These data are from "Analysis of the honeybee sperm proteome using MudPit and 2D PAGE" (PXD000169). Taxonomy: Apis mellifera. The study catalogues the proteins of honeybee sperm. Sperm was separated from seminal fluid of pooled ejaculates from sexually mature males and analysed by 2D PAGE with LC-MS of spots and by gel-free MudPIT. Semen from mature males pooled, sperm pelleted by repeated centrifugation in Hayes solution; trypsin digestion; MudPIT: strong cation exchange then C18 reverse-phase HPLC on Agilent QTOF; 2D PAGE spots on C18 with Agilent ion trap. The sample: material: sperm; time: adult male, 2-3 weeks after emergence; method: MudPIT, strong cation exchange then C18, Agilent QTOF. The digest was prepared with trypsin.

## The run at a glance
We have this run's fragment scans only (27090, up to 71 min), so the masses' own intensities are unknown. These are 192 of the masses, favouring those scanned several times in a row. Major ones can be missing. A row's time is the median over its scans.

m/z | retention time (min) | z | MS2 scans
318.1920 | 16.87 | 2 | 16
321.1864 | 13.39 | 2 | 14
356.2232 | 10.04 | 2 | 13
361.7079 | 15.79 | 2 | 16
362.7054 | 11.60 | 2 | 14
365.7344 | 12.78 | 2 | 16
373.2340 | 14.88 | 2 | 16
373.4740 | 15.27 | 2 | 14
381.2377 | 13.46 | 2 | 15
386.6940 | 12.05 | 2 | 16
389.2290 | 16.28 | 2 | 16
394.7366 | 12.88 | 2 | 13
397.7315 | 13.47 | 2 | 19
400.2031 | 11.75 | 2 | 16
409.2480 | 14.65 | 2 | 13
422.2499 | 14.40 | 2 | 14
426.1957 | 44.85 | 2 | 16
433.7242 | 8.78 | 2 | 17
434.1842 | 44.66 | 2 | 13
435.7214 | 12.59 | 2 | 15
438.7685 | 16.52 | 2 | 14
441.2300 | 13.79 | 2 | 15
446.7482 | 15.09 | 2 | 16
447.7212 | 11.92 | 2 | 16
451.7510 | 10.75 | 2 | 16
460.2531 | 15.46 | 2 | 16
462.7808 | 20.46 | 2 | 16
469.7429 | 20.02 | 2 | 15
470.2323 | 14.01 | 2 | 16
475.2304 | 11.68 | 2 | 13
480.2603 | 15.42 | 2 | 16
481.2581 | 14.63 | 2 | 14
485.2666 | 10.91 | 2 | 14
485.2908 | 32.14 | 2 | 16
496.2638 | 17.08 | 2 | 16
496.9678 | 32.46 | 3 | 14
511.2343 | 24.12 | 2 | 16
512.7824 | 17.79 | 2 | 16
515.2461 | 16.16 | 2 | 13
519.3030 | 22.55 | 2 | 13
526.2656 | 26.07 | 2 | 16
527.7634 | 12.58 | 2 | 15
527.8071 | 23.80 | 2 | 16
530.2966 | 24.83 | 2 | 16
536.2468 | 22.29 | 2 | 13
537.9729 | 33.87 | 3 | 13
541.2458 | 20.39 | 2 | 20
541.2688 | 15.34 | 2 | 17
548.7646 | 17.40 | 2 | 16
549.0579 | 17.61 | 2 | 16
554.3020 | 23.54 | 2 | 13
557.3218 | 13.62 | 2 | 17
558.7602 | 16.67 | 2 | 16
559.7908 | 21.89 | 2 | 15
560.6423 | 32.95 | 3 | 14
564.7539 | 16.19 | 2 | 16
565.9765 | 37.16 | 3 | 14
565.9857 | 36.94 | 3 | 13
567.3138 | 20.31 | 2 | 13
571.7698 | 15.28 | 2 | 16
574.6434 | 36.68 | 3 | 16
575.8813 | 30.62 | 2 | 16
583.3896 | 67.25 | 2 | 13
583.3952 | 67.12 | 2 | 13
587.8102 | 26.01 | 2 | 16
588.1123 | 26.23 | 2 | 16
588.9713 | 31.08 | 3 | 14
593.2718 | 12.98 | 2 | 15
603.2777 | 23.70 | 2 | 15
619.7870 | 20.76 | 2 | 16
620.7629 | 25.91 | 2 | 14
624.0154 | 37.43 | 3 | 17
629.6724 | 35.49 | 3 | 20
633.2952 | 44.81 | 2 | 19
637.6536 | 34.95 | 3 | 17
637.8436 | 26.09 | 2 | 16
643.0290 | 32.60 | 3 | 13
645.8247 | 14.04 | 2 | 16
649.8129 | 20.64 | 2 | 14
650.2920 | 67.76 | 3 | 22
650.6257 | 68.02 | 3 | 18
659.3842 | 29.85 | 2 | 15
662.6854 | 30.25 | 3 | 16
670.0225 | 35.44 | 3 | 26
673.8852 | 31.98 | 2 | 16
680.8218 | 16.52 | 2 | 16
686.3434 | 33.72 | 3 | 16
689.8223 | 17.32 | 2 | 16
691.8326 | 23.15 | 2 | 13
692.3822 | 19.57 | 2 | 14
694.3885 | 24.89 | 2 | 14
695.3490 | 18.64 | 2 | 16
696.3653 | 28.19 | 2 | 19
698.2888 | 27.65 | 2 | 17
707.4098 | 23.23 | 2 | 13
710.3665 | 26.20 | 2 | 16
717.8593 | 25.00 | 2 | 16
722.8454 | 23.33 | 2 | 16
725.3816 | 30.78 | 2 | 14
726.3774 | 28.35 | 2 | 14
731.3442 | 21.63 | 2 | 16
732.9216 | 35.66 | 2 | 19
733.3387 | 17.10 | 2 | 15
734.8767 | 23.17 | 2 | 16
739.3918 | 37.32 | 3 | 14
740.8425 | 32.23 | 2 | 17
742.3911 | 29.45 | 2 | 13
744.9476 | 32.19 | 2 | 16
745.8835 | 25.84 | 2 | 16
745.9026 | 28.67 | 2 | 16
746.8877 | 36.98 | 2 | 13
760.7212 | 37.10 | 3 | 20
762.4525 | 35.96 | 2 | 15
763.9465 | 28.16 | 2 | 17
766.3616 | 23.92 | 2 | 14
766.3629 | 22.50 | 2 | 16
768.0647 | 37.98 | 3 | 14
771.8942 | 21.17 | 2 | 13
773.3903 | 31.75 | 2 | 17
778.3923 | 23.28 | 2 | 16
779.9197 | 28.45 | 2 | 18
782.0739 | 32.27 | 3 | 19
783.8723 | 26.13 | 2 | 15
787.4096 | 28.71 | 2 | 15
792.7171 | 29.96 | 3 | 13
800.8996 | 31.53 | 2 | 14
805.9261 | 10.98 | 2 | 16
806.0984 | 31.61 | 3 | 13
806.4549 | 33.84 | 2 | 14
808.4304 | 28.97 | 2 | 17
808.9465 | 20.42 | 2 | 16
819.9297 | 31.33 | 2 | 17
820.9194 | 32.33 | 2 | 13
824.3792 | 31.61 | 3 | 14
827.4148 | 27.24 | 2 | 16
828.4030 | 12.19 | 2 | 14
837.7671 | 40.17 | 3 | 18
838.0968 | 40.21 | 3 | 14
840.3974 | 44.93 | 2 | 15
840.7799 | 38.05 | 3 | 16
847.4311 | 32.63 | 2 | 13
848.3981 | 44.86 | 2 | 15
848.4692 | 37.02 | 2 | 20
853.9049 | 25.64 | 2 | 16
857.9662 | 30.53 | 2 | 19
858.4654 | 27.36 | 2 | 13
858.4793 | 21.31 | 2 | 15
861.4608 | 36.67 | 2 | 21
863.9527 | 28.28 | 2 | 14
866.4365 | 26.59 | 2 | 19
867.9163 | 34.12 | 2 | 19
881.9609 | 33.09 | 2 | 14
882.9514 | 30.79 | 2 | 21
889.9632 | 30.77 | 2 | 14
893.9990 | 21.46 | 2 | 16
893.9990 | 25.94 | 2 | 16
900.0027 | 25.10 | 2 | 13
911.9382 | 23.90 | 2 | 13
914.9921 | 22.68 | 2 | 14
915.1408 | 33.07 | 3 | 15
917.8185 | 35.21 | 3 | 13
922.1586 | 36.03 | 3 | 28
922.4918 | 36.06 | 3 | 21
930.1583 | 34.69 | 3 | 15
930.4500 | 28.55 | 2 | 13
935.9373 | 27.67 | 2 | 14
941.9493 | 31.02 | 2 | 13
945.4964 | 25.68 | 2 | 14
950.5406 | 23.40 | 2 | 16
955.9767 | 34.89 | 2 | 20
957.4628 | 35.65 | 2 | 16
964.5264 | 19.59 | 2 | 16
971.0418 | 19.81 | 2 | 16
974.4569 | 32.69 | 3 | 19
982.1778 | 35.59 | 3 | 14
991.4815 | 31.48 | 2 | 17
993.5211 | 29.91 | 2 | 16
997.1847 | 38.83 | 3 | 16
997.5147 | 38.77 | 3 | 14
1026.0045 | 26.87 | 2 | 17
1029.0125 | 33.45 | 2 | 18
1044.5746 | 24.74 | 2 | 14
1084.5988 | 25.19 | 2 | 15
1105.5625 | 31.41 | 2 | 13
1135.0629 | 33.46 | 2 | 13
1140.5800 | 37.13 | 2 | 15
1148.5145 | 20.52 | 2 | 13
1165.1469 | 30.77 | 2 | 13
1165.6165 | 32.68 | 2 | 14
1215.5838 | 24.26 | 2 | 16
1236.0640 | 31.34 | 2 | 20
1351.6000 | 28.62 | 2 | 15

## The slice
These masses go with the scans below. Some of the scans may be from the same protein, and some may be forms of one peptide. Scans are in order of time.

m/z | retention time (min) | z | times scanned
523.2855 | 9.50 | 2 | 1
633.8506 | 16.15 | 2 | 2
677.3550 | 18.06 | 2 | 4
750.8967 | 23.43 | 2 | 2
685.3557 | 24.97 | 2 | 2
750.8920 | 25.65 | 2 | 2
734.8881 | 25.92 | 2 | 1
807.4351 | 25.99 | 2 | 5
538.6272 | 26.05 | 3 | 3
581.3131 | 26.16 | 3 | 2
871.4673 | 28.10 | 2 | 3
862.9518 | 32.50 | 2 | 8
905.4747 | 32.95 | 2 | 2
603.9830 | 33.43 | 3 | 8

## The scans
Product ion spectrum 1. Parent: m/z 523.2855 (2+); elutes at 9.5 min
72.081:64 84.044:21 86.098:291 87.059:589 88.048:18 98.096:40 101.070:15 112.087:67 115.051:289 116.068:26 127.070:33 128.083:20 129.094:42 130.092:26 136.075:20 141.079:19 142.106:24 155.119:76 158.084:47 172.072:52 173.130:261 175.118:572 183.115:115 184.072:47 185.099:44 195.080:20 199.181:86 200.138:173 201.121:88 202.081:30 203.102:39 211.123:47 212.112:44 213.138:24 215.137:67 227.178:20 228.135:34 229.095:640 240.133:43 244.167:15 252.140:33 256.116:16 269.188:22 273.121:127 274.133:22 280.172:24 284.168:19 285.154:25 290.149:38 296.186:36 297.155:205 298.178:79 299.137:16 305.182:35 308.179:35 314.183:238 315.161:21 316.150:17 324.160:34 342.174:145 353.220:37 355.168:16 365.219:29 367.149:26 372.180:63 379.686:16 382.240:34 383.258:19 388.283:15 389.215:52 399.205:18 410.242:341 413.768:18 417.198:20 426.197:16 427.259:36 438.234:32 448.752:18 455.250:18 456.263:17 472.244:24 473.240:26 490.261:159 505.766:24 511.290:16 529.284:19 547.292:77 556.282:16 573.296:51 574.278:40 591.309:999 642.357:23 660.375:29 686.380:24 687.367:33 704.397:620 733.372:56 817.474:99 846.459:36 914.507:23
Peptide candidates:
1. GGNLITTVDR [0.99]
Fragment matches:
* 175.118 = y1
* 290.149 = y2
* 389.215 = y3
* 490.261 = y4
* 591.309 = y5
* 704.397 = y6
* 817.474 = y7
* 115.051 = b2
* 229.095 = b3
* 342.174 = b4
* 455.250 = b5
* 273.121 = y2-NH3
* 372.180 = y3-NH3
* 472.244 = y4-H2O
* 473.240 = y4-NH3
* 573.296 = y5-H2O
* 574.278 = y5-NH3
* 686.380 = y6-H2O
* 687.367 = y6-NH3
* 914.507 = y8-NH3
* 324.160 = b4-H2O
* 438.234 = b5-NH3
* 87.059 = a2
* 314.183 = a4
* 427.259 = a5
* 172.072 = int. GN
* 173.130 = int. TV-CO
* 183.115 = int. TV-H2O
* 199.181 = int. LI-CO
* 200.138 = int. NL-CO
* 201.121 = int. TV
* 203.102 = int. TT
* 215.137 = int. IT
* 227.178 = int. LI
* 228.135 = int. NL
* 285.154 = int. GNL
* 316.150 = int. TVD
* 417.198 = int. TTVD
* 72.081 = imm. V
* 86.098 = imm. L/I
* 112.087 = imm. R-NH3

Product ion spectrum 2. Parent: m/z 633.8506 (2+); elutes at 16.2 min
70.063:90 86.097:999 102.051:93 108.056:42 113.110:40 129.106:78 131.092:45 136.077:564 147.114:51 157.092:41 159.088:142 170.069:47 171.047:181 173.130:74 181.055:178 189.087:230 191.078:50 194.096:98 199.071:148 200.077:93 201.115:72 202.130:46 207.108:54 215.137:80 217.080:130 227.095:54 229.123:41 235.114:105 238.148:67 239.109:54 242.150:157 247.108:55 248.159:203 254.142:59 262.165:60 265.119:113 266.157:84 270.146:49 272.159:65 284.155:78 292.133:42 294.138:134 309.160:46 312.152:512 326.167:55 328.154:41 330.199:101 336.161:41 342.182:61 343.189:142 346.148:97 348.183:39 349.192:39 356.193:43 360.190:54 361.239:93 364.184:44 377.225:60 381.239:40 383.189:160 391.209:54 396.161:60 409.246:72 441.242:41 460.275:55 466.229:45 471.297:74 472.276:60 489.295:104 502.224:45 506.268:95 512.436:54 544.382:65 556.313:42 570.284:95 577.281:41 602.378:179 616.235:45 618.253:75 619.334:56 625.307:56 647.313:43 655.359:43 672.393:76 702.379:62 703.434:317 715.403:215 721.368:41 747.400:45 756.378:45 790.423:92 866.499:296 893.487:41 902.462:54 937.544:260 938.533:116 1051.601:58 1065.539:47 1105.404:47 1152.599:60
Peptide candidates:
1. ESIAYTLQITK [0.99]
Fragment matches:
* 147.114 = y1
* 248.159 = y2
* 361.239 = y3
* 489.295 = y4
* 602.378 = y5
* 703.434 = y6
* 866.499 = y7
* 937.544 = y8
* 217.080 = b2
* 471.297 = y4-H2O
* 472.276 = y4-NH3
* 460.275 = y8-H2O++
* 199.071 = b2-H2O
* 312.152 = b3-H2O
* 383.189 = b4-H2O
* 647.313 = b6-H2O
* 102.051 = a1
* 189.087 = a2
* 215.137 = int. TL
* 242.150 = int. LQ
* 247.108 = int. YT-H2O
* 265.119 = int. YT
* 272.159 = int. SIA
* 86.097 = imm. L/I
* 136.077 = imm. Y
* 938.533 = y8 isotope

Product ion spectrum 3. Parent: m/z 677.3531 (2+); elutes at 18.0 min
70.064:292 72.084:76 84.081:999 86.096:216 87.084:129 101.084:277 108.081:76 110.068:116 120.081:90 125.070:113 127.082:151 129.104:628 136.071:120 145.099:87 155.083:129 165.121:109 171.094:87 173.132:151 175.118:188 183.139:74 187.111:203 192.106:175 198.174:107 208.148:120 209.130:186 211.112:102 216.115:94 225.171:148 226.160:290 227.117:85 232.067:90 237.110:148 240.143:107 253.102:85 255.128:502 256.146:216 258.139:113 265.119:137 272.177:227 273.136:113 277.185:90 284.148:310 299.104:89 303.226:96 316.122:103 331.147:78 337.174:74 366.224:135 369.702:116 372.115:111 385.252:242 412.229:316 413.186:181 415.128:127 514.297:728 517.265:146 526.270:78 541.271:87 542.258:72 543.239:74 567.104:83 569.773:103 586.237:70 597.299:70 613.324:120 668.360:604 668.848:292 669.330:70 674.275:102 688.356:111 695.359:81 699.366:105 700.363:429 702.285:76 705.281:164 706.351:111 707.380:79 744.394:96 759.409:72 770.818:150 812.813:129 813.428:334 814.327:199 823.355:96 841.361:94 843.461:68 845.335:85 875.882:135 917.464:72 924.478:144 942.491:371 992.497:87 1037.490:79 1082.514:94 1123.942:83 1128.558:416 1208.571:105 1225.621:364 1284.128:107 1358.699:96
Peptide candidates:
1. KPWEIADELPR [0.90]
Fragment matches:
* 175.118 = y1
* 272.177 = y2
* 385.252 = y3
* 514.297 = y4
* 700.363 = y6
* 813.428 = y7
* 942.491 = y8
* 1128.558 = y9
* 1225.621 = y10
* 613.324 = y10++
* 226.160 = b2
* 412.229 = b3
* 541.271 = b4
* 1082.514 = b9
* 924.478 = y8-H2O
* 1208.571 = y10-NH3
* 208.148 = b2-H2O
* 209.130 = b2-NH3
* 707.380 = b6-H2O
* 668.360 = parent-H2O++
* 668.848 = parent-NH3++
* 413.186 = int. PWE
* 526.270 = int. PWEI
* 597.299 = int. PWEIA
* 70.064 = imm. P
* 84.081 = imm. K-NH3
* 86.096 = imm. L/I

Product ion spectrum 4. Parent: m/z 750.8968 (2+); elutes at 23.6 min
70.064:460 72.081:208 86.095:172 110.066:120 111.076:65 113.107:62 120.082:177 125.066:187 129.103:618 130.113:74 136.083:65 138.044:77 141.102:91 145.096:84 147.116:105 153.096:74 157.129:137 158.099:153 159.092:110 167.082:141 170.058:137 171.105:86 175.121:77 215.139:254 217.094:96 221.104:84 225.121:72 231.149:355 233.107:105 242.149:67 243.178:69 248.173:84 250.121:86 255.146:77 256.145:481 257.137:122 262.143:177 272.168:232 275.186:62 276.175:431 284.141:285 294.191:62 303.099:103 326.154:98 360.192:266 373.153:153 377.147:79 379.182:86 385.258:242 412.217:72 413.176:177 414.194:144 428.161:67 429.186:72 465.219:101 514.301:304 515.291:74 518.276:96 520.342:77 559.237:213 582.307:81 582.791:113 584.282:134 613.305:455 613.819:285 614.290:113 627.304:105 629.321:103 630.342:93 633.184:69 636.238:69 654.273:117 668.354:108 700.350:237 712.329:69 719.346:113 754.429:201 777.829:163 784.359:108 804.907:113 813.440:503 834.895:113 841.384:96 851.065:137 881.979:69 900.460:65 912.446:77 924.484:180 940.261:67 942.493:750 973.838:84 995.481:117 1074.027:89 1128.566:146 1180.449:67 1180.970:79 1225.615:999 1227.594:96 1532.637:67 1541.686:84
Against scan 3, this peptide measures about 147.09 Da heavier. Recurring here: scan 3's y2, y3, y4, y6, y7, y8, y9 and y10.
Peptide candidates:
1. FKPWEIADELPR [0.99]
Fragment matches:
* 175.121 = y1
* 272.168 = y2
* 385.258 = y3
* 514.301 = y4
* 629.321 = y5
* 700.350 = y6
* 813.440 = y7
* 942.493 = y8
* 1128.566 = y9
* 1225.615 = y10
* 613.305 = y10++
* 276.175 = b2
* 255.146 = y2-NH3
* 924.484 = y8-H2O
* 668.354 = y11-H2O++
* 248.173 = a2
* 413.176 = int. PWE
* 712.329 = int. PWEIAD
* 70.064 = imm. P
* 86.095 = imm. L/I
* 120.082 = imm. F
* 159.092 = imm. W

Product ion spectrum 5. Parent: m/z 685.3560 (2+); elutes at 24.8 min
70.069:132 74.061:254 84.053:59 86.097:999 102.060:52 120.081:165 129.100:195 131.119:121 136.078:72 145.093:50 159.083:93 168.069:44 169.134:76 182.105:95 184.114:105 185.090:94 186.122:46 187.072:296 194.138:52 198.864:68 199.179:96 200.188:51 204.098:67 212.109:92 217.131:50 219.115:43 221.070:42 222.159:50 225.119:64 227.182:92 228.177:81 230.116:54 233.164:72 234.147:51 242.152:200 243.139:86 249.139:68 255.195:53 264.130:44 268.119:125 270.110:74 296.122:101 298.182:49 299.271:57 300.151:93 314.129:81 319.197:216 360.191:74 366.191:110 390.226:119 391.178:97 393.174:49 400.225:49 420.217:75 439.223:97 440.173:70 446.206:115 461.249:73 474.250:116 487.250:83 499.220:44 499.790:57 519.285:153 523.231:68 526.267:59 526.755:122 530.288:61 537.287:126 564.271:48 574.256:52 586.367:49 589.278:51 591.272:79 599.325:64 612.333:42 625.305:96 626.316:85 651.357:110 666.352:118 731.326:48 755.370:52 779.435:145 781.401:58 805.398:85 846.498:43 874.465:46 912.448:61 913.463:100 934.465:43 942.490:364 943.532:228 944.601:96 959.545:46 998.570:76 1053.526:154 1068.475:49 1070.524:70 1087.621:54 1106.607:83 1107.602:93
Peptide candidates:
1. DALQYLEFAATK [0.99]
Fragment matches:
* 319.197 = y3
* 390.226 = y4
* 537.287 = y5
* 666.352 = y6
* 779.435 = y7
* 942.490 = y8
* 1070.524 = y9
* 187.072 = b2
* 300.151 = b3
* 591.272 = b5
* 129.100 = y1-H2O
* 519.285 = y5-H2O
* 1053.526 = y9-NH3
* 526.755 = y9-H2O++
* 574.256 = b5-NH3
* 74.061 = imm. T
* 86.097 = imm. L/I
* 120.081 = imm. F
* 136.078 = imm. Y

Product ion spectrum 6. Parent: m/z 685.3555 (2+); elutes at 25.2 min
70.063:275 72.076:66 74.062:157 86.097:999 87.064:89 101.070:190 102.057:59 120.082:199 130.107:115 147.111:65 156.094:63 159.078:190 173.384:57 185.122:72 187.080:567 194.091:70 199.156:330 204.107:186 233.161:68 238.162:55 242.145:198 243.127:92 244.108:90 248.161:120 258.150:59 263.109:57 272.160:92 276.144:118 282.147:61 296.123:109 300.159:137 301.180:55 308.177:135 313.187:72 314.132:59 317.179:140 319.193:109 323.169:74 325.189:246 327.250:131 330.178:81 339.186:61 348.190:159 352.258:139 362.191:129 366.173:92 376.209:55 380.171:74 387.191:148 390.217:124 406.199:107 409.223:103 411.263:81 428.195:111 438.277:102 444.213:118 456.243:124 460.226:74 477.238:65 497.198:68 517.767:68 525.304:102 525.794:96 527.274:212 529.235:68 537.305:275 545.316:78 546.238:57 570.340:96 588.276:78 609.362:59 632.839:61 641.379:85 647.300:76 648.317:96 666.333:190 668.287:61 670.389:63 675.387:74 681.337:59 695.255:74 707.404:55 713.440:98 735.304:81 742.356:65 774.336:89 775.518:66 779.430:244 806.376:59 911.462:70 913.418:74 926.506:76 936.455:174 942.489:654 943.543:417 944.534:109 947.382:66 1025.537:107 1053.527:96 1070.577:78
The same precursor as scan 5 and at about the same time. Recurring here: scan 5's b3, y3, y7 and y8.
Peptide candidates:
1. DALQYLEFAATK [0.99]
Fragment matches:
* 147.111 = y1
* 248.161 = y2
* 319.193 = y3
* 537.305 = y5
* 666.333 = y6
* 779.430 = y7
* 390.217 = y7++
* 942.489 = y8
* 1070.577 = y9
* 300.159 = b3
* 301.180 = y3-H2O
* 648.317 = y6-H2O
* 1053.527 = y9-NH3
* 527.274 = y9-NH3++
* 282.147 = b3-H2O
* 159.078 = a2
* 272.160 = a3
* 313.187 = int. ALQ
* 406.199 = int. YLE
* 74.062 = imm. T
* 86.097 = imm. L/I
* 101.070 = imm. Q
* 102.057 = imm. E
* 120.082 = imm. F

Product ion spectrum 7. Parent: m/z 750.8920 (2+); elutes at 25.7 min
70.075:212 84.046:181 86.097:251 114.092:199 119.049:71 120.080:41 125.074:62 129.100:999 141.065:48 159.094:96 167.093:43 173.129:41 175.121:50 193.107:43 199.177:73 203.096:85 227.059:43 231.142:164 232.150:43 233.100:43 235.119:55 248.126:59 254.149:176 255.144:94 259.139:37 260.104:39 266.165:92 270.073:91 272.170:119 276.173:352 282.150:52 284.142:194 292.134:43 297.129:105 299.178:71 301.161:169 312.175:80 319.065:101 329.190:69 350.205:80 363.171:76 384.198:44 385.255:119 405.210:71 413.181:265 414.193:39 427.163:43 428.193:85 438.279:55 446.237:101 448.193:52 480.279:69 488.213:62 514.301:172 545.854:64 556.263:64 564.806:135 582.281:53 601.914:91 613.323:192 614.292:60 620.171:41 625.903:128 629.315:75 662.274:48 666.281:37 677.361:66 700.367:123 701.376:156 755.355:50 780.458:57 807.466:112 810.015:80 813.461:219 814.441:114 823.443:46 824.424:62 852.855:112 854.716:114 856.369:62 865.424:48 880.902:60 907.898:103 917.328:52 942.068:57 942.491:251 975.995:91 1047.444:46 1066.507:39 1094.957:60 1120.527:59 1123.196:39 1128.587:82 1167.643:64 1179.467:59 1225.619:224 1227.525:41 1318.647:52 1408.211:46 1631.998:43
Same precursor as scan 4, but 2 min later. Recurring here: that scan's y2, y3, y4, y5, y6, y8, y9 and y10.
Peptide candidates:
1. FKPWEIADELPR [0.99]
Fragment matches:
* 175.121 = y1
* 272.170 = y2
* 385.255 = y3
* 514.301 = y4
* 629.315 = y5
* 700.367 = y6
* 813.461 = y7
* 942.491 = y8
* 1128.587 = y9
* 564.806 = y9++
* 1225.619 = y10
* 613.323 = y10++
* 677.361 = y11++
* 276.173 = b2
* 255.144 = y2-NH3
* 556.263 = y9-NH3++
* 259.139 = b2-NH3
* 413.181 = int. PWE
* 84.046 = imm. E-H2O
* 86.097 = imm. L/I
* 120.080 = imm. F
* 159.094 = imm. W

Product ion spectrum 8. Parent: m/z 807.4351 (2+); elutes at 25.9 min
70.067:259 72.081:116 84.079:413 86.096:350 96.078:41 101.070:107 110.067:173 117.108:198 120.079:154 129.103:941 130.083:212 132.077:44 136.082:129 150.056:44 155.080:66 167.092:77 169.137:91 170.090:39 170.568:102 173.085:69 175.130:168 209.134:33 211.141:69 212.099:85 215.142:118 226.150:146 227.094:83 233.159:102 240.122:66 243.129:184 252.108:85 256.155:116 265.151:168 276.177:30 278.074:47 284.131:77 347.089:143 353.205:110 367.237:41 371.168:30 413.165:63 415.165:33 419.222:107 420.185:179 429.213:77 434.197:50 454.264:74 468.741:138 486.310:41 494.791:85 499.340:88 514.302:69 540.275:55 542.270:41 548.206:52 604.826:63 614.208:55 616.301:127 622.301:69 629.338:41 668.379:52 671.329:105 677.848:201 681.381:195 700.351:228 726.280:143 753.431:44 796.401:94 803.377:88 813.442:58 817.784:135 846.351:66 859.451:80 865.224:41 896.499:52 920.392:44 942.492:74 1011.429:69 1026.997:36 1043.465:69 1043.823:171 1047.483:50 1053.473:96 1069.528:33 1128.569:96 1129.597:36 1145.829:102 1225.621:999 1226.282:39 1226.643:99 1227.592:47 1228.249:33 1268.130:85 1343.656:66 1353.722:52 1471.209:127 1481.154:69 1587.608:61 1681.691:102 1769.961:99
Compared with scan 4, the neutral mass is about 113.08 Da heavier. Shared peaks include scan 4's y4, y6, y7, y8, y9 and y10.
Peptide candidates:
1. IFKPWEIADELPR [0.99]
Fragment matches:
* 514.302 = y4
* 629.338 = y5
* 700.351 = y6
* 813.442 = y7
* 942.492 = y8
* 1128.569 = y9
* 1225.621 = y10
* 1353.722 = y11
* 486.310 = b4
* 896.499 = b7-H2O
* 542.270 = b9-NH3++
* 429.213 = int. WEI
* 70.067 = imm. P
* 84.079 = imm. K-NH3
* 86.096 = imm. L/I
* 120.079 = imm. F
* 1226.643 = y10 isotope

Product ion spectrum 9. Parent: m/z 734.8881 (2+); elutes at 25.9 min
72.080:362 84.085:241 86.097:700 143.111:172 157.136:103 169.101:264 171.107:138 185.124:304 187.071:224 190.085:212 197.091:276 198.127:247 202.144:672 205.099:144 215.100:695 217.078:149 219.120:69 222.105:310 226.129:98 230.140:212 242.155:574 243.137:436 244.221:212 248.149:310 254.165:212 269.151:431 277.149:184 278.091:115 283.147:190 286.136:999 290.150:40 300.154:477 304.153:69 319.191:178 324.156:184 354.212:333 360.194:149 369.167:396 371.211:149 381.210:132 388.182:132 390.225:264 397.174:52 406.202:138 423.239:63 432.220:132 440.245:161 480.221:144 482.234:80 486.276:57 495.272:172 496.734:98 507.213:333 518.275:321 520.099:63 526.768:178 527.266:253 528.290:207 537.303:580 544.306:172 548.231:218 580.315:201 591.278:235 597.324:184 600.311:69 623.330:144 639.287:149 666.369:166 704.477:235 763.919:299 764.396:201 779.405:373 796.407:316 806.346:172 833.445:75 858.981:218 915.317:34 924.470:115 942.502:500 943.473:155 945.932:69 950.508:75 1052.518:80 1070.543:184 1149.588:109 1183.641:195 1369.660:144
Relative to scan 5, the neutral mass is about 99.06 Da heavier. The peaks in common include scan 5's y3, y4, y8 and y9. Shifted by that mass: scan 5's b2 to 286.136 (b3 here).
Peptide candidates:
1. VDALQYLEFAATK [0.99]
Fragment matches:
* 248.149 = y2
* 319.191 = y3
* 390.225 = y4
* 537.303 = y5
* 666.369 = y6
* 779.405 = y7
* 942.502 = y8
* 1070.543 = y9
* 1183.641 = y10
* 1369.660 = y12
* 215.100 = b2
* 286.136 = b3
* 527.266 = b5
* 230.140 = y2-H2O
* 924.470 = y8-H2O
* 1052.518 = y9-H2O
* 526.768 = y9-H2O++
* 197.091 = b2-H2O
* 381.210 = b4-H2O
* 290.150 = int. FAA
* 300.154 = int. DAL
* 72.080 = imm. V
* 86.097 = imm. L/I

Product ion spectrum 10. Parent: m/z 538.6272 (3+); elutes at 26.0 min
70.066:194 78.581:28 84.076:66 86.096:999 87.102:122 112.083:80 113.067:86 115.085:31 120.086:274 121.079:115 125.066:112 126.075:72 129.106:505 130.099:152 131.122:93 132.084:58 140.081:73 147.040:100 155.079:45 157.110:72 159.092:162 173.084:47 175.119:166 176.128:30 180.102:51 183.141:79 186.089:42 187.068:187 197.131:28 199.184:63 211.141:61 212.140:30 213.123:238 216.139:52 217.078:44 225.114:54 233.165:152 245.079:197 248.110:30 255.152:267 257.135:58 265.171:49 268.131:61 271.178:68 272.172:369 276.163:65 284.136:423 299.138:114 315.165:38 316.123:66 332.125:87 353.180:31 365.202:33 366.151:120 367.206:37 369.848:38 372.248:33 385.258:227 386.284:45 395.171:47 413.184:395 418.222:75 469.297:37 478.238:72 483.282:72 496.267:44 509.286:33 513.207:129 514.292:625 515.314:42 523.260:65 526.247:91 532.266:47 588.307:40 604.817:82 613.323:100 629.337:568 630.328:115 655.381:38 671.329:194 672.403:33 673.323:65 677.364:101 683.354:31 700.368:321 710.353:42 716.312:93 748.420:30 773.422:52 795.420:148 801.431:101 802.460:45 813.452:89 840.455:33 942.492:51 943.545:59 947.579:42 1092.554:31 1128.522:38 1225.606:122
The same neutral mass as scan 8, in a different charge state and at about the same time. Shared peaks include that scan's y4, y5, y7, y8 and y10.
Peptide candidates:
1. IFKPWEIADELPR [0.99]
Fragment matches:
* 175.119 = y1
* 272.172 = y2
* 385.258 = y3
* 514.292 = y4
* 629.337 = y5
* 315.165 = y5++
* 700.368 = y6
* 813.452 = y7
* 942.492 = y8
* 1225.606 = y10
* 613.323 = y10++
* 677.364 = y11++
* 672.403 = b5
* 801.431 = b6
* 157.110 = y1-H2O
* 255.152 = y2-NH3
* 683.354 = y6-NH3
* 795.420 = y7-H2O
* 604.817 = y10-NH3++
* 233.165 = a2
* 187.068 = int. AD
* 211.141 = int. LP
* 217.078 = int. DE-CO
* 245.079 = int. DE
* 284.136 = int. PW
* 395.171 = int. PWE-H2O
* 413.184 = int. PWE
* 70.066 = imm. P
* 86.096 = imm. L/I
* 159.092 = imm. W
* 87.102 = imm. L/I isotope

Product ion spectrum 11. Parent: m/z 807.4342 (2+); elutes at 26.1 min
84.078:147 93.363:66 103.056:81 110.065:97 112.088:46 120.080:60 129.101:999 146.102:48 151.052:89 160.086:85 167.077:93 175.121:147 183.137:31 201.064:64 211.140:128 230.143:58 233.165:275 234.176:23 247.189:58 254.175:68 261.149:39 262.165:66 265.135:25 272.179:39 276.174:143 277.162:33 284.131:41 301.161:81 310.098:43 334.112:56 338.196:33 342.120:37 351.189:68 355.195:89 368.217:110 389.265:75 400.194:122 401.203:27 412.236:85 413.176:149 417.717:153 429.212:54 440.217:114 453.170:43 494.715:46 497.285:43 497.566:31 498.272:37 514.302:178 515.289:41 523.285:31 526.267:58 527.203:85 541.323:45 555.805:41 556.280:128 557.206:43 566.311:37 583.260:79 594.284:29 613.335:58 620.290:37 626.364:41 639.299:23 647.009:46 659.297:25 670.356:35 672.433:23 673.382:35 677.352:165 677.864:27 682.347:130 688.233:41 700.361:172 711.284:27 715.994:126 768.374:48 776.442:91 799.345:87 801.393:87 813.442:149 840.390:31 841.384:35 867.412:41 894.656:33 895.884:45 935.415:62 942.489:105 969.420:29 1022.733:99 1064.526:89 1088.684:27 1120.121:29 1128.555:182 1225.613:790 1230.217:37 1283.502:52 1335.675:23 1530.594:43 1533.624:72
The same precursor as scan 8 and at about the same time. Recurring here: that scan's y4, y6, y7, y8, y9 and y10.
Peptide candidates:
1. IFKPWEIADELPR [0.99]
Fragment matches:
* 175.121 = y1
* 272.179 = y2
* 514.302 = y4
* 700.361 = y6
* 813.442 = y7
* 942.489 = y8
* 1128.555 = y9
* 1225.613 = y10
* 613.335 = y10++
* 677.352 = y11++
* 389.265 = b3
* 401.203 = b6++
* 368.217 = y3-NH3
* 497.285 = y4-NH3
* 682.347 = y6-H2O
* 556.280 = y9-NH3++
* 1335.675 = y11-H2O
* 233.165 = a2
* 412.236 = int. KPW
* 413.176 = int. PWE
* 429.212 = int. WEI
* 526.267 = int. PWEI
* 84.078 = imm. K-NH3
* 112.088 = imm. R-NH3
* 120.080 = imm. F
* 677.864 = y11++ isotope

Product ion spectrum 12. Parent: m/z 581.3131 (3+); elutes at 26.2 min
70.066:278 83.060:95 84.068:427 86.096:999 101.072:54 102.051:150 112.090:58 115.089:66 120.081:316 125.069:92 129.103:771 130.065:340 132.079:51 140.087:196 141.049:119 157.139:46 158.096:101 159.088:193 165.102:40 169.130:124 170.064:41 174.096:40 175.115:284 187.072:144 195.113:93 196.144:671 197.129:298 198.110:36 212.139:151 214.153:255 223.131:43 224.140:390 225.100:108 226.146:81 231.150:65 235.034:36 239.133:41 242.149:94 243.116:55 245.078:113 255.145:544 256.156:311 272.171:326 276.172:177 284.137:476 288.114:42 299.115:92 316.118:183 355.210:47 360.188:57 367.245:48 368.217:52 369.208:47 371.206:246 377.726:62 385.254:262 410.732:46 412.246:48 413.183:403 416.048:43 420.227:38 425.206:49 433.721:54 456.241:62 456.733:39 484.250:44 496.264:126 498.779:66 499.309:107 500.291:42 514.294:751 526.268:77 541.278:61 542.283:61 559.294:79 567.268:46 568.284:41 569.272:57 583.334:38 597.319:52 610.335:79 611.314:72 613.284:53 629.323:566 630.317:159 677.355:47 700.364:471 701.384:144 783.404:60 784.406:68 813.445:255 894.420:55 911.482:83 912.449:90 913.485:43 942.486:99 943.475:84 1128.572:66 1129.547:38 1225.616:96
Relative to scan 10, this peptide measures about 128.06 Da heavier. The peaks in common include scan 10's y3, y4, y5, y6, y7, y8, y10 and y11++.
Peptide candidates:
1. QIFKPWEIADELPR [0.99]
Fragment matches:
* 175.115 = y1
* 272.171 = y2
* 385.254 = y3
* 514.294 = y4
* 629.323 = y5
* 700.364 = y6
* 813.445 = y7
* 942.486 = y8
* 1128.572 = y9
* 1225.616 = y10
* 677.355 = y11++
* 242.149 = b2
* 784.406 = b13++
* 255.145 = y2-NH3
* 367.245 = y3-H2O
* 611.314 = y5-H2O
* 224.140 = b2-H2O
* 371.206 = b3-H2O
* 500.291 = b4-NH3
* 783.404 = b6-NH3
* 911.482 = b7-H2O
* 912.449 = b7-NH3
* 456.241 = b7-H2O++
* 456.733 = b7-NH3++
* 101.072 = a1
* 214.153 = a2
* 187.072 = int. AD
* 245.078 = int. DE
* 276.172 = int. FK
* 284.137 = int. PW
* 316.118 = int. ADE
* 413.183 = int. PWE
* 526.268 = int. PWEI
* 541.278 = int. KPWE
* 559.294 = int. FKPW
* 70.066 = imm. P
* 86.096 = imm. L/I
* 120.081 = imm. F
* 630.317 = y5 isotope
* 943.475 = y8 isotope

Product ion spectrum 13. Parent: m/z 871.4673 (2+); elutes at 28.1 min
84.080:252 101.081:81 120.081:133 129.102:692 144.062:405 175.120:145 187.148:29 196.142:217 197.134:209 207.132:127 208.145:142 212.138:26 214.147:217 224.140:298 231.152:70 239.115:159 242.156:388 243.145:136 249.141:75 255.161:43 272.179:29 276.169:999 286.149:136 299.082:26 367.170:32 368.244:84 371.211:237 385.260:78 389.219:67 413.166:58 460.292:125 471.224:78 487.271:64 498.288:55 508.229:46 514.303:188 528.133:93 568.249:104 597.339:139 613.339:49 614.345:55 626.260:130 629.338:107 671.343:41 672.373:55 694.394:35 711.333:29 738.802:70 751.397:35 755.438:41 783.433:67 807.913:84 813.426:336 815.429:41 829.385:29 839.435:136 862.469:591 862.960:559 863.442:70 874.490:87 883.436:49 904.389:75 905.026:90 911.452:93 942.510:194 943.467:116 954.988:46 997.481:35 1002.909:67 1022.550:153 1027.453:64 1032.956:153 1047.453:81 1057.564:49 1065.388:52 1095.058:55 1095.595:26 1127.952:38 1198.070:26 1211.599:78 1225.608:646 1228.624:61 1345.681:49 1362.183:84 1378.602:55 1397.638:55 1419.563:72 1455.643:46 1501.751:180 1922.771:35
Same neutral mass as scan 12, at another charge, but 2 min later. The peaks in common include scan 12's b2, y1, y2, y3, y4, y5, y7 and y10.
Peptide candidates:
1. QIFKPWEIADELPR [0.99]
Fragment matches:
* 175.120 = y1
* 272.179 = y2
* 385.260 = y3
* 514.303 = y4
* 629.338 = y5
* 813.426 = y7
* 942.510 = y8
* 1225.608 = y10
* 613.339 = y10++
* 242.156 = b2
* 389.219 = b3
* 614.345 = b5
* 1228.624 = b10
* 368.244 = y3-NH3
* 224.140 = b2-H2O
* 371.211 = b3-H2O
* 597.339 = b5-NH3
* 783.433 = b6-NH3
* 911.452 = b7-H2O
* 1095.595 = b9-H2O
* 1211.599 = b10-NH3
* 214.147 = a2
* 862.469 = parent-H2O++
* 862.960 = parent-NH3++
* 84.080 = imm. K-NH3
* 120.081 = imm. F

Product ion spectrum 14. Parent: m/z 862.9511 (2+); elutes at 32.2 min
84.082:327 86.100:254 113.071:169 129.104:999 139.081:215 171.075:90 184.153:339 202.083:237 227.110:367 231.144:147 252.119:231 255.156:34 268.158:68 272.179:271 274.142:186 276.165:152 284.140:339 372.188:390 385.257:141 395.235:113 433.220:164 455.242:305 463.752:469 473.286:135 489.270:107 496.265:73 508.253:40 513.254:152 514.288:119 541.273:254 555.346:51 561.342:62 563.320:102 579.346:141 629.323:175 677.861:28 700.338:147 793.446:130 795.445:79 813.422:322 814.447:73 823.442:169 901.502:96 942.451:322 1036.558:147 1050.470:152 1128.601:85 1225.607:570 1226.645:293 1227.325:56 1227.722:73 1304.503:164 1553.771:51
Relative to scan 12, the neutral mass is about 17.03 Da lighter. Recurring here: that scan's y3, y4, y5 and y10.
Peptide candidates:
1. (pyro)-QIFKPWEIADELPR [0.99]
Fragment matches:
* 272.179 = y2
* 385.257 = y3
* 514.288 = y4
* 629.323 = y5
* 700.338 = y6
* 813.422 = y7
* 942.451 = y8
* 1128.601 = y9
* 1225.607 = y10
* 372.188 = b3
* 513.254 = b8++
* 496.265 = y4-H2O
* 795.445 = y7-H2O
* 579.346 = b5-H2O
* 541.273 = int. KPWE
* 84.082 = imm. K-NH3

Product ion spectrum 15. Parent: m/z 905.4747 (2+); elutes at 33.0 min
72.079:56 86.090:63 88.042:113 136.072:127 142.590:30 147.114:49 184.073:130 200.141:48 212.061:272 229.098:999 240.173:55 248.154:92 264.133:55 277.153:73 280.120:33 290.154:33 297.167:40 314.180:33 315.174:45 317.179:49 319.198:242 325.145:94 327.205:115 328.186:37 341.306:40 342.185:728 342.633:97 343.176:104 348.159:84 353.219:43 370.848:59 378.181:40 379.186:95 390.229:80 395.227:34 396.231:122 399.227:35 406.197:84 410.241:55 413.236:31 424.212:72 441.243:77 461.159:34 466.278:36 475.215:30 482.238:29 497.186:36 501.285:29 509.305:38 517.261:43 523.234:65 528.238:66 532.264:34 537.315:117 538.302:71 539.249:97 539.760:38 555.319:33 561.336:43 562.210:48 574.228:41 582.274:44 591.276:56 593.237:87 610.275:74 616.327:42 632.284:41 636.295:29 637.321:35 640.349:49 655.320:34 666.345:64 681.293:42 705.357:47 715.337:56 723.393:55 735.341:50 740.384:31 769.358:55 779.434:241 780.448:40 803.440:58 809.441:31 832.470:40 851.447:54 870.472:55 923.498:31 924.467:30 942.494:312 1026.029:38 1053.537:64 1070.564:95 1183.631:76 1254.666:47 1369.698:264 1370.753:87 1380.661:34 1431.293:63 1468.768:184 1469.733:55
Relative to scan 9, the neutral mass is about 341.17 Da heavier. The peaks in common include that scan's y2, y3, y4, y5, y8, y9 and y10.
Peptide candidates:
1. NNLVDALQYLEFAATK [0.99]
Fragment matches:
* 147.114 = y1
* 248.154 = y2
* 319.198 = y3
* 390.229 = y4
* 537.315 = y5
* 666.345 = y6
* 779.434 = y7
* 942.494 = y8
* 1070.564 = y9
* 1183.631 = y10
* 1254.666 = y11
* 1369.698 = y12
* 1468.768 = y13
* 229.098 = b2
* 342.185 = b3
* 441.243 = b4
* 740.384 = b7
* 924.467 = y8-H2O
* 1053.537 = y9-NH3
* 212.061 = b2-NH3
* 325.145 = b3-NH3
* 424.212 = b4-NH3
* 539.249 = b5-NH3
* 610.275 = b6-NH3
* 723.393 = b7-NH3
* 851.447 = b8-NH3
* 314.180 = a3
* 277.153 = int. YL
* 290.154 = int. FAA
* 327.205 = int. NLV
* 328.186 = int. LVD
* 348.159 = int. EFA
* 399.227 = int. LVDA
* 406.197 = int. YLE
* 72.079 = imm. V
* 88.042 = imm. D
* 780.448 = y7 isotope

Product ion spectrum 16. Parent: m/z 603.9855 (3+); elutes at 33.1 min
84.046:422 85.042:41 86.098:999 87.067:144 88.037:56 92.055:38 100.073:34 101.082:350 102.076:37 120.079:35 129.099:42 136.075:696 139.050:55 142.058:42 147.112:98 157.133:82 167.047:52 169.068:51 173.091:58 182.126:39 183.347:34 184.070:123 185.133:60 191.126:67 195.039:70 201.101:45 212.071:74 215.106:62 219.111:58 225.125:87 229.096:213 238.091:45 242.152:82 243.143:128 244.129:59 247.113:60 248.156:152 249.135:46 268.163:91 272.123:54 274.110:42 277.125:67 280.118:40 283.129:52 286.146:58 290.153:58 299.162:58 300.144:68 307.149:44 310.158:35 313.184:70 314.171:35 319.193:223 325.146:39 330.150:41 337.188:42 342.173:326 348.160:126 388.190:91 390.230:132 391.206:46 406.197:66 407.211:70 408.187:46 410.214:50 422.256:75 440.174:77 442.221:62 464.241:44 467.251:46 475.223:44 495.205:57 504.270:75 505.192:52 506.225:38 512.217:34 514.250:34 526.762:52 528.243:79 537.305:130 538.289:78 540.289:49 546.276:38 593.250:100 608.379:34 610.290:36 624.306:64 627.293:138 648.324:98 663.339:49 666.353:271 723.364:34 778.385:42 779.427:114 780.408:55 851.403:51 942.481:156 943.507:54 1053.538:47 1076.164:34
The same neutral mass as scan 15, in a different charge state and at about the same time. Shared peaks include scan 15's y1, y2, y3, y4, y5, y6, y7 and y8.
Peptide candidates:
1. NNLVDALQYLEFAATK [0.99]
Fragment matches:
* 147.112 = y1
* 248.156 = y2
* 319.193 = y3
* 390.230 = y4
* 537.305 = y5
* 666.353 = y6
* 779.427 = y7
* 942.481 = y8
* 229.096 = b2
* 342.173 = b3
* 627.293 = b6
* 129.099 = y1-H2O
* 648.324 = y6-H2O
* 1053.538 = y9-NH3
* 526.762 = y9-H2O++
* 212.071 = b2-NH3
* 325.146 = b3-NH3
* 610.290 = b6-NH3
* 723.364 = b7-NH3
* 851.403 = b8-NH3
* 201.101 = a2
* 314.171 = a3
* 173.091 = int. AT
* 219.111 = int. FA
* 242.152 = int. LQ
* 244.129 = int. AAT
* 313.184 = int. ALQ
* 406.197 = int. YLE
* 442.221 = int. NLVD
* 84.046 = imm. E-H2O
* 86.098 = imm. L/I
* 88.037 = imm. D
* 120.079 = imm. F
* 136.075 = imm. Y

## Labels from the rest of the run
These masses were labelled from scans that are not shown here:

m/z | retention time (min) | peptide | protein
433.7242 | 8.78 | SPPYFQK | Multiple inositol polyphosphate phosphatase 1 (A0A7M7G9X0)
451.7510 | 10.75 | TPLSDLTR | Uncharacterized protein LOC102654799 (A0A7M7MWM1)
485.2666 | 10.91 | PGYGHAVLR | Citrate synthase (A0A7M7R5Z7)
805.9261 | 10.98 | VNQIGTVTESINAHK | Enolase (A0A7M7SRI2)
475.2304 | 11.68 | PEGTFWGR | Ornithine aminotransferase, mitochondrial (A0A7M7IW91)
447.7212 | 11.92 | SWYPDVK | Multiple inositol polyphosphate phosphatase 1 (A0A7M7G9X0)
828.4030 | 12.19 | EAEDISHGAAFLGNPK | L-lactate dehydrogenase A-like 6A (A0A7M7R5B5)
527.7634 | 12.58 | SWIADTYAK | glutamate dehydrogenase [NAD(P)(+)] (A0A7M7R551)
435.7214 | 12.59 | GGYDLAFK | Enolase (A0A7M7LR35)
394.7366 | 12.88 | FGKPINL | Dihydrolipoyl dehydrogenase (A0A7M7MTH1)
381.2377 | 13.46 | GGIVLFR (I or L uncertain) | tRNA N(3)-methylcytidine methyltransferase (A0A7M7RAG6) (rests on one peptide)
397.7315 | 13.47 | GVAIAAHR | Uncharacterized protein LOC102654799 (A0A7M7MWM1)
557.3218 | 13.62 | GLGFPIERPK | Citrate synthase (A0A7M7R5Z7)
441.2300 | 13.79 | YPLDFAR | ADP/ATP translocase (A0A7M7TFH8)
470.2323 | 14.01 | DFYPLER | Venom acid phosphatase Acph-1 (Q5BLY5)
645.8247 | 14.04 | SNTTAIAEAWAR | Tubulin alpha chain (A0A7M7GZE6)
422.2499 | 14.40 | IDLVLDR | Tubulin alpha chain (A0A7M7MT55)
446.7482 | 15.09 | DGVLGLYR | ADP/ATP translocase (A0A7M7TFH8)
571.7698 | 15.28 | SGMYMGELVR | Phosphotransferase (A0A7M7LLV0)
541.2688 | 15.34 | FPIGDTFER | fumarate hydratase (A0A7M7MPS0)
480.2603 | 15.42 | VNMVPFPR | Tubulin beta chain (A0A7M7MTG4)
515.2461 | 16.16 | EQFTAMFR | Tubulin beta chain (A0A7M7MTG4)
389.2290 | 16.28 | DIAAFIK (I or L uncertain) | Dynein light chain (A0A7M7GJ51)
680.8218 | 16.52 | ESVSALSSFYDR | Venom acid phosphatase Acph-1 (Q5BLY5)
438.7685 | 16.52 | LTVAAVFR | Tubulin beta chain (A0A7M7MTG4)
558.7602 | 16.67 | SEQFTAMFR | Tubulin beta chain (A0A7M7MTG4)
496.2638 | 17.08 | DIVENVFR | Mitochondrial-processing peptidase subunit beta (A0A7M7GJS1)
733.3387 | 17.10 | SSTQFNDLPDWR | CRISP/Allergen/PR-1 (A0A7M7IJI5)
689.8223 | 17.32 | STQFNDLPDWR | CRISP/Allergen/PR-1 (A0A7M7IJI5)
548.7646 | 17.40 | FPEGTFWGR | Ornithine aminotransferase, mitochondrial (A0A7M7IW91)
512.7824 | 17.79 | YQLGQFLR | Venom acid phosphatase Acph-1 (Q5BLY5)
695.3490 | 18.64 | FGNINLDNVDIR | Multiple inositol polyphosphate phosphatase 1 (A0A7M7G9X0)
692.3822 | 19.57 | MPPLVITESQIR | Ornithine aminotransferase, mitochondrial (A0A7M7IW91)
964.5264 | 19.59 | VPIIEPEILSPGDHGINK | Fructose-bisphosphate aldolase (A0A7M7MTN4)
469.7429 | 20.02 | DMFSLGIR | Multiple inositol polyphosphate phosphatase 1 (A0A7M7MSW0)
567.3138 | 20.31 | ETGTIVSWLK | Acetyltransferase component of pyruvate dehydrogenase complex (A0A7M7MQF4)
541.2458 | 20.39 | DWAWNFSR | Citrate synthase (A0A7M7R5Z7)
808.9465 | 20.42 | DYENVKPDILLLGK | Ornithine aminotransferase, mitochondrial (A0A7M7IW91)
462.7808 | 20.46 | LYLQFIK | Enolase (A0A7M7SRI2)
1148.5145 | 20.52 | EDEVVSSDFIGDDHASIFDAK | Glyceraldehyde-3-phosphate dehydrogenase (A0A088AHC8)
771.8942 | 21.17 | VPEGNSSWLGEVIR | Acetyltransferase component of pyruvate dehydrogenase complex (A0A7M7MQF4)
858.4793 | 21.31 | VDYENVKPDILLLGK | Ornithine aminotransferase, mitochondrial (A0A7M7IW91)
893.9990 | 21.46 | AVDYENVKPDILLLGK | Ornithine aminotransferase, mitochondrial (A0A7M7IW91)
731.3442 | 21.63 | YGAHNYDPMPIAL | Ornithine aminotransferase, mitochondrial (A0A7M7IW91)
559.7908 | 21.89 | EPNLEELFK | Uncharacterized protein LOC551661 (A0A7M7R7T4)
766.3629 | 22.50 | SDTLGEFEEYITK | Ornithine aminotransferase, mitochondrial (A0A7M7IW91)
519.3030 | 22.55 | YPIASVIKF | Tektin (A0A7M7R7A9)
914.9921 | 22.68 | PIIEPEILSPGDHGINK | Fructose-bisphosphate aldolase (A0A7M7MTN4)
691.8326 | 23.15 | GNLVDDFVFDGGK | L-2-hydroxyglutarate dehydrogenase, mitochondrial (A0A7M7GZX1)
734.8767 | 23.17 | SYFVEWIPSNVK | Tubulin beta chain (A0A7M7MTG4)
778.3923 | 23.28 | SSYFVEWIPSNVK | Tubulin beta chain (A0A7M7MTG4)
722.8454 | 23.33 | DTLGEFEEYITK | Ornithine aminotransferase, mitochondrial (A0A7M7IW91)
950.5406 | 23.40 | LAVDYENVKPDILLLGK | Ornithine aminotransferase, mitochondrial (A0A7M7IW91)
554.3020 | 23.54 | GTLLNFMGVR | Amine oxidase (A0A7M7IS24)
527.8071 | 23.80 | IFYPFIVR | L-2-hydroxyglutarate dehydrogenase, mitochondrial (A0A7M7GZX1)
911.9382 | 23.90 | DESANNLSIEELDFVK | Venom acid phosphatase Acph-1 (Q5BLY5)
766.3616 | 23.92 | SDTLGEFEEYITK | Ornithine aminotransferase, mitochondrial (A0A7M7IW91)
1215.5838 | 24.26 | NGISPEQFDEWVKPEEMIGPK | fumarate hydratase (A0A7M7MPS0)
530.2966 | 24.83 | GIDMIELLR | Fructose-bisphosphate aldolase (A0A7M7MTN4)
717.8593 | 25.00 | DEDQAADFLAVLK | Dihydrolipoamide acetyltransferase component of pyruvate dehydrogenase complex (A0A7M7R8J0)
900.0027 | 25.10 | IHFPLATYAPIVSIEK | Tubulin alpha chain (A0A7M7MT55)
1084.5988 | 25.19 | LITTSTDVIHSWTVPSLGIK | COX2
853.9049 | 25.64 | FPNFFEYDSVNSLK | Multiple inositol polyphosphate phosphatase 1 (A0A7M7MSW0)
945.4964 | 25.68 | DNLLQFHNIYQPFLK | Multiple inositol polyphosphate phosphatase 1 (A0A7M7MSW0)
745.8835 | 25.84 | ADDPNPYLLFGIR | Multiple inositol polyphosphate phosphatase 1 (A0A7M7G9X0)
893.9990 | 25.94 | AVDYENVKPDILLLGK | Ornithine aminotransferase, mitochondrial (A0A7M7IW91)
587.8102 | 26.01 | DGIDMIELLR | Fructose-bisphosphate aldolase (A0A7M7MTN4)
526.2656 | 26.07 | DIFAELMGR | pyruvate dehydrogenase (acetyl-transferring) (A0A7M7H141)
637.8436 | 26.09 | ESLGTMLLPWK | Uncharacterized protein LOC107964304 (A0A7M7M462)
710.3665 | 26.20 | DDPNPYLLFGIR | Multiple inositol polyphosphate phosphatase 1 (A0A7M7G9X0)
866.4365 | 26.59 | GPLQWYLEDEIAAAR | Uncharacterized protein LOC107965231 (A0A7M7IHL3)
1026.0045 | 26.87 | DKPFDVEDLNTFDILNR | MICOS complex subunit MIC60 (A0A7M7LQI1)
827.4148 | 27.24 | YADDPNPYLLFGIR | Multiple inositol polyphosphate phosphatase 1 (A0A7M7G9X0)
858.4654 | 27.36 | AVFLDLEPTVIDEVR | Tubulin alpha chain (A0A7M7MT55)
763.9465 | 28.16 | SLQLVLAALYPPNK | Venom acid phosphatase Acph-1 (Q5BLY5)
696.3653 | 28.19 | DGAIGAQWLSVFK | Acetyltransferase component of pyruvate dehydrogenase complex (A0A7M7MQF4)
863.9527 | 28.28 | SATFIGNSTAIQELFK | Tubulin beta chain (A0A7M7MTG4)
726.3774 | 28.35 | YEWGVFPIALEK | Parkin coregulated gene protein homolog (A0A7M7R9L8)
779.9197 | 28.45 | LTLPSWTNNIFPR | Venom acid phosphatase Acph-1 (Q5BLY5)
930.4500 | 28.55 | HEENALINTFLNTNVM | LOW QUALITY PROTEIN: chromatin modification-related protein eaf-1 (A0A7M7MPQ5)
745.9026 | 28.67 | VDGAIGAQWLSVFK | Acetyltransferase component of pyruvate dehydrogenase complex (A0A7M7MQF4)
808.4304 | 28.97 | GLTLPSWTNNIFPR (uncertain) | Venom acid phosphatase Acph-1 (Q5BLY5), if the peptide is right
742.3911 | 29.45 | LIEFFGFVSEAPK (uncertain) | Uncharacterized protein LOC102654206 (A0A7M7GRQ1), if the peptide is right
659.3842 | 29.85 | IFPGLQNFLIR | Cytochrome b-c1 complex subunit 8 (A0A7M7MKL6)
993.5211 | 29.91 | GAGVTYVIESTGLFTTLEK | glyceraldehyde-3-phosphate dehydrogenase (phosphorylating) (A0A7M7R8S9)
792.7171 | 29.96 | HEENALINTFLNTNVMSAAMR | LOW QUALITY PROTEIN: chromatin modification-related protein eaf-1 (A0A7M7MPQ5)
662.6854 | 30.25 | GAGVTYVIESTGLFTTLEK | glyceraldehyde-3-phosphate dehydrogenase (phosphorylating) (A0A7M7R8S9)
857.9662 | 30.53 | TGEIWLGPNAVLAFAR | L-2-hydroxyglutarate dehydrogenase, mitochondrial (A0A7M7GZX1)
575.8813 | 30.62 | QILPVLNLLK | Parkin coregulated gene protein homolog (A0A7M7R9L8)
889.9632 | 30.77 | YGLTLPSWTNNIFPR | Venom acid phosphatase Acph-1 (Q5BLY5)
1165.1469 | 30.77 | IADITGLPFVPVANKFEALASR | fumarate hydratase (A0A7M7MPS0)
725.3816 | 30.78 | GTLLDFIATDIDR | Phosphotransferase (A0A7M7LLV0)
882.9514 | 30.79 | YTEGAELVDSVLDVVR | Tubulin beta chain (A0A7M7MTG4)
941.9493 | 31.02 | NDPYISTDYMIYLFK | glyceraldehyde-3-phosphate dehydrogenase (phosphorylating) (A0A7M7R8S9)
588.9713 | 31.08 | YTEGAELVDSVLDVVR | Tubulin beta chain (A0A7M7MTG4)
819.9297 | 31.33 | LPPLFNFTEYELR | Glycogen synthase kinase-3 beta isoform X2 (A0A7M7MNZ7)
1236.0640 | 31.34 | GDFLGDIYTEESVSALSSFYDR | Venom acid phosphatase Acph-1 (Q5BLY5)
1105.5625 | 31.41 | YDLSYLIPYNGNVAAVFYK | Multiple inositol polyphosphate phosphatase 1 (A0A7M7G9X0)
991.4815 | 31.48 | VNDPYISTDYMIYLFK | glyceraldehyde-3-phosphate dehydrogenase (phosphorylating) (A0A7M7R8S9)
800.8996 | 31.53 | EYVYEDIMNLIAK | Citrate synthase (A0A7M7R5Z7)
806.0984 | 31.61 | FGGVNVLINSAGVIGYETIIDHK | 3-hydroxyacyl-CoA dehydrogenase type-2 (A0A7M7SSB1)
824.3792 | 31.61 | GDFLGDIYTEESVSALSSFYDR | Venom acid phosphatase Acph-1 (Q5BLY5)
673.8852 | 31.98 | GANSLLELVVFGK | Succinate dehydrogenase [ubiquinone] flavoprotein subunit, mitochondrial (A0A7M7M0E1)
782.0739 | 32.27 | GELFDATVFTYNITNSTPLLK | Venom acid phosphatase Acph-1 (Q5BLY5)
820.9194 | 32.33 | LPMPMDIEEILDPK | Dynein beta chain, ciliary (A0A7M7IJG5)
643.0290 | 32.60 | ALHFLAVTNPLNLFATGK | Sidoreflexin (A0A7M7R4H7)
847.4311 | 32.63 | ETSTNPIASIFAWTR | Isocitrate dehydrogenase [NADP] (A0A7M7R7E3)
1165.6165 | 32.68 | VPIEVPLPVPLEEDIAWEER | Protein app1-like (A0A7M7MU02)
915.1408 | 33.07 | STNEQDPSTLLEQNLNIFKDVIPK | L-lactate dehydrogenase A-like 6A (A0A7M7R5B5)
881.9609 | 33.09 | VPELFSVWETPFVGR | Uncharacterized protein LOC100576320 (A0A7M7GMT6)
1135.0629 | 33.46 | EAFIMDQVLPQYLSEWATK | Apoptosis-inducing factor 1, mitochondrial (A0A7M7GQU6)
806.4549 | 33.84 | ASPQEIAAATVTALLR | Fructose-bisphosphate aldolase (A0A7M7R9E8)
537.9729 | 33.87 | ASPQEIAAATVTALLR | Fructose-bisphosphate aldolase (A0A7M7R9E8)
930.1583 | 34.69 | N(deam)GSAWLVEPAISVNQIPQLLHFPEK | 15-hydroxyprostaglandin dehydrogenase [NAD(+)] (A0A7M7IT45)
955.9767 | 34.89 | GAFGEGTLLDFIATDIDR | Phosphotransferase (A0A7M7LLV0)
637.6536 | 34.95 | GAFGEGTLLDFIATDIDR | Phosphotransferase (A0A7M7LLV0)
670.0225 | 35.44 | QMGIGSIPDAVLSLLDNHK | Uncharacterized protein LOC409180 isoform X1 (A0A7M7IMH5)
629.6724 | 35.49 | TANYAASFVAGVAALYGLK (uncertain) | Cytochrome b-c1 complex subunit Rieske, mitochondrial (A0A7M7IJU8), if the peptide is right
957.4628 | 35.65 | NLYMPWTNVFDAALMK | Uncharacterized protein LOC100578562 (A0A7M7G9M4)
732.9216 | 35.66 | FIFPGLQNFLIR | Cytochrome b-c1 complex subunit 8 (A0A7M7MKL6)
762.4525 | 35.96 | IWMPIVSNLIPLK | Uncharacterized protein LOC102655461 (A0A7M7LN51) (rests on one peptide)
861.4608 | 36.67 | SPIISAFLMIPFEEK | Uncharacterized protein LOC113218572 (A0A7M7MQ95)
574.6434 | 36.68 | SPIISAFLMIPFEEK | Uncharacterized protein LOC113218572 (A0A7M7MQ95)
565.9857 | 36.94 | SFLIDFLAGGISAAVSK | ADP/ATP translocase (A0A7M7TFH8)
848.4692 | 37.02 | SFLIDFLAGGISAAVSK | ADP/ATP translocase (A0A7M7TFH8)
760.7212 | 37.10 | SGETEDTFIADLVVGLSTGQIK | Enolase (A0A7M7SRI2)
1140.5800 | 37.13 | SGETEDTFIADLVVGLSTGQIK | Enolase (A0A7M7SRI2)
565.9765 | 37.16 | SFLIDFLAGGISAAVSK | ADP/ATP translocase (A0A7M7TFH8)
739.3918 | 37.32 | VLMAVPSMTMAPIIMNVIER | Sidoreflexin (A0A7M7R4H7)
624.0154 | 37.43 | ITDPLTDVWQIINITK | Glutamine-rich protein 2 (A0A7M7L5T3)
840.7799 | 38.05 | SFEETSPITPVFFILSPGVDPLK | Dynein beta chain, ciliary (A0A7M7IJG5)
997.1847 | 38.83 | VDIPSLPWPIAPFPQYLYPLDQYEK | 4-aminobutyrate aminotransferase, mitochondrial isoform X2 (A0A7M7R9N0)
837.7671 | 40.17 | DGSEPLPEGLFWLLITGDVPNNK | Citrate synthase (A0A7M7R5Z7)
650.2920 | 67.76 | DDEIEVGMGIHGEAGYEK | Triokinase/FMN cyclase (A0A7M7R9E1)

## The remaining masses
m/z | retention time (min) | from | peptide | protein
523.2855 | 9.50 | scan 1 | GGNLITTVDR | Cytochrome b-c1 complex subunit 2, mitochondrial (A0A7M7R8Q3)
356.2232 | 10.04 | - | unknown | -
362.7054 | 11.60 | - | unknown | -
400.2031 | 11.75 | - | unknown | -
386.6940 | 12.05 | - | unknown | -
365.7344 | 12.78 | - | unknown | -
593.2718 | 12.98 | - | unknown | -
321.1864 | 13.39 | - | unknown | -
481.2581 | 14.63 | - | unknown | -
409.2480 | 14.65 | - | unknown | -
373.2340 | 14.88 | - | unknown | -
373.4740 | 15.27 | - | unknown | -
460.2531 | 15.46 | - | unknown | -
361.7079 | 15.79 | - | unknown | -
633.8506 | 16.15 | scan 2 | ESIAYTLQITK | Cytochrome b-c1 complex subunit 2, mitochondrial (A0A7M7R8Q3)
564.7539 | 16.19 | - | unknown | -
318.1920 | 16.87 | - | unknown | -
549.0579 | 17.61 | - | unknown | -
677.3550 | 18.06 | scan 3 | KPWEIADELPR | Cytochrome b-c1 complex subunit 2, mitochondrial (A0A7M7R8Q3)
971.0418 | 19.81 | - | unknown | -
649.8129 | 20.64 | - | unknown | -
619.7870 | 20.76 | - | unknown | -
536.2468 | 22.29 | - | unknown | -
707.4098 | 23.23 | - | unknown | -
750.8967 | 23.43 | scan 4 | FKPWEIADELPR | Cytochrome b-c1 complex subunit 2, mitochondrial (A0A7M7R8Q3)
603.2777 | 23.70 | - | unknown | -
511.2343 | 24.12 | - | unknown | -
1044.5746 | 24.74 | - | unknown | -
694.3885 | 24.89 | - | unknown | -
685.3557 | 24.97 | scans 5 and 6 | DALQYLEFAATK | Cytochrome b-c1 complex subunit 2, mitochondrial (A0A7M7R8Q3)
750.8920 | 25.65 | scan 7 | FKPWEIADELPR | Cytochrome b-c1 complex subunit 2, mitochondrial (A0A7M7R8Q3)
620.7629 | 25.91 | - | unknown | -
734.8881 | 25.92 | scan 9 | VDALQYLEFAATK | Cytochrome b-c1 complex subunit 2, mitochondrial (A0A7M7R8Q3)
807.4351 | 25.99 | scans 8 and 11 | IFKPWEIADELPR | Cytochrome b-c1 complex subunit 2, mitochondrial (A0A7M7R8Q3)
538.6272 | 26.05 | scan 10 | IFKPWEIADELPR | Cytochrome b-c1 complex subunit 2, mitochondrial (A0A7M7R8Q3)
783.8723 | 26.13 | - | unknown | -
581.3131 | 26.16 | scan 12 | QIFKPWEIADELPR | Cytochrome b-c1 complex subunit 2, mitochondrial (A0A7M7R8Q3)
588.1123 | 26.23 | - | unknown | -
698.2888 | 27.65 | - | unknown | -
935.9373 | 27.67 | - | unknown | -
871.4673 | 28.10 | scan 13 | QIFKPWEIADELPR | Cytochrome b-c1 complex subunit 2, mitochondrial (A0A7M7R8Q3)
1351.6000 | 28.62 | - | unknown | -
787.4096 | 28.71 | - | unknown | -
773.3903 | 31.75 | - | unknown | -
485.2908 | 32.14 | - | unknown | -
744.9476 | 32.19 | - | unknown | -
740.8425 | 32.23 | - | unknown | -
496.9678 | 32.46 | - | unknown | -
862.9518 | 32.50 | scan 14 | (pyro)-QIFKPWEIADELPR | Cytochrome b-c1 complex subunit 2, mitochondrial (A0A7M7R8Q3)
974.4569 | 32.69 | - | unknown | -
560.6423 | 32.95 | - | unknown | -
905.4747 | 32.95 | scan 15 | NNLVDALQYLEFAATK | Cytochrome b-c1 complex subunit 2, mitochondrial (A0A7M7R8Q3)
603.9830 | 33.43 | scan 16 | NNLVDALQYLEFAATK | Cytochrome b-c1 complex subunit 2, mitochondrial (A0A7M7R8Q3)
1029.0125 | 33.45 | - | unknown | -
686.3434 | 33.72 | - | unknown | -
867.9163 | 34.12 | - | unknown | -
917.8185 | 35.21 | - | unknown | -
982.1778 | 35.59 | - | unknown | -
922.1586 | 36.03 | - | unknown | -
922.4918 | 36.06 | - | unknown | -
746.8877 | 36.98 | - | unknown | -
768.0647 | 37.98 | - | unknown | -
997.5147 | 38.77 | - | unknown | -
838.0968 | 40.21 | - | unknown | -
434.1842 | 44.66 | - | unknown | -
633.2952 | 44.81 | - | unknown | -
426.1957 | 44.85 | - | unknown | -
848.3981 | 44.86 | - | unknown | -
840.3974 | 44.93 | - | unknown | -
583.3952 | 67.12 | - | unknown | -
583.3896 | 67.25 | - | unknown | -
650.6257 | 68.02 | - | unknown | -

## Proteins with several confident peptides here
- Scans 1, 2, 3, 4, 5, 6, 7, 8, 9, 10, 11, 12, 13, 14, 15 and 16: 9 peptides of Cytochrome b-c1 complex subunit 2, mitochondrial (552671, A0A7M7R8Q3). These scans cover residues 101-151 of its 442 residues.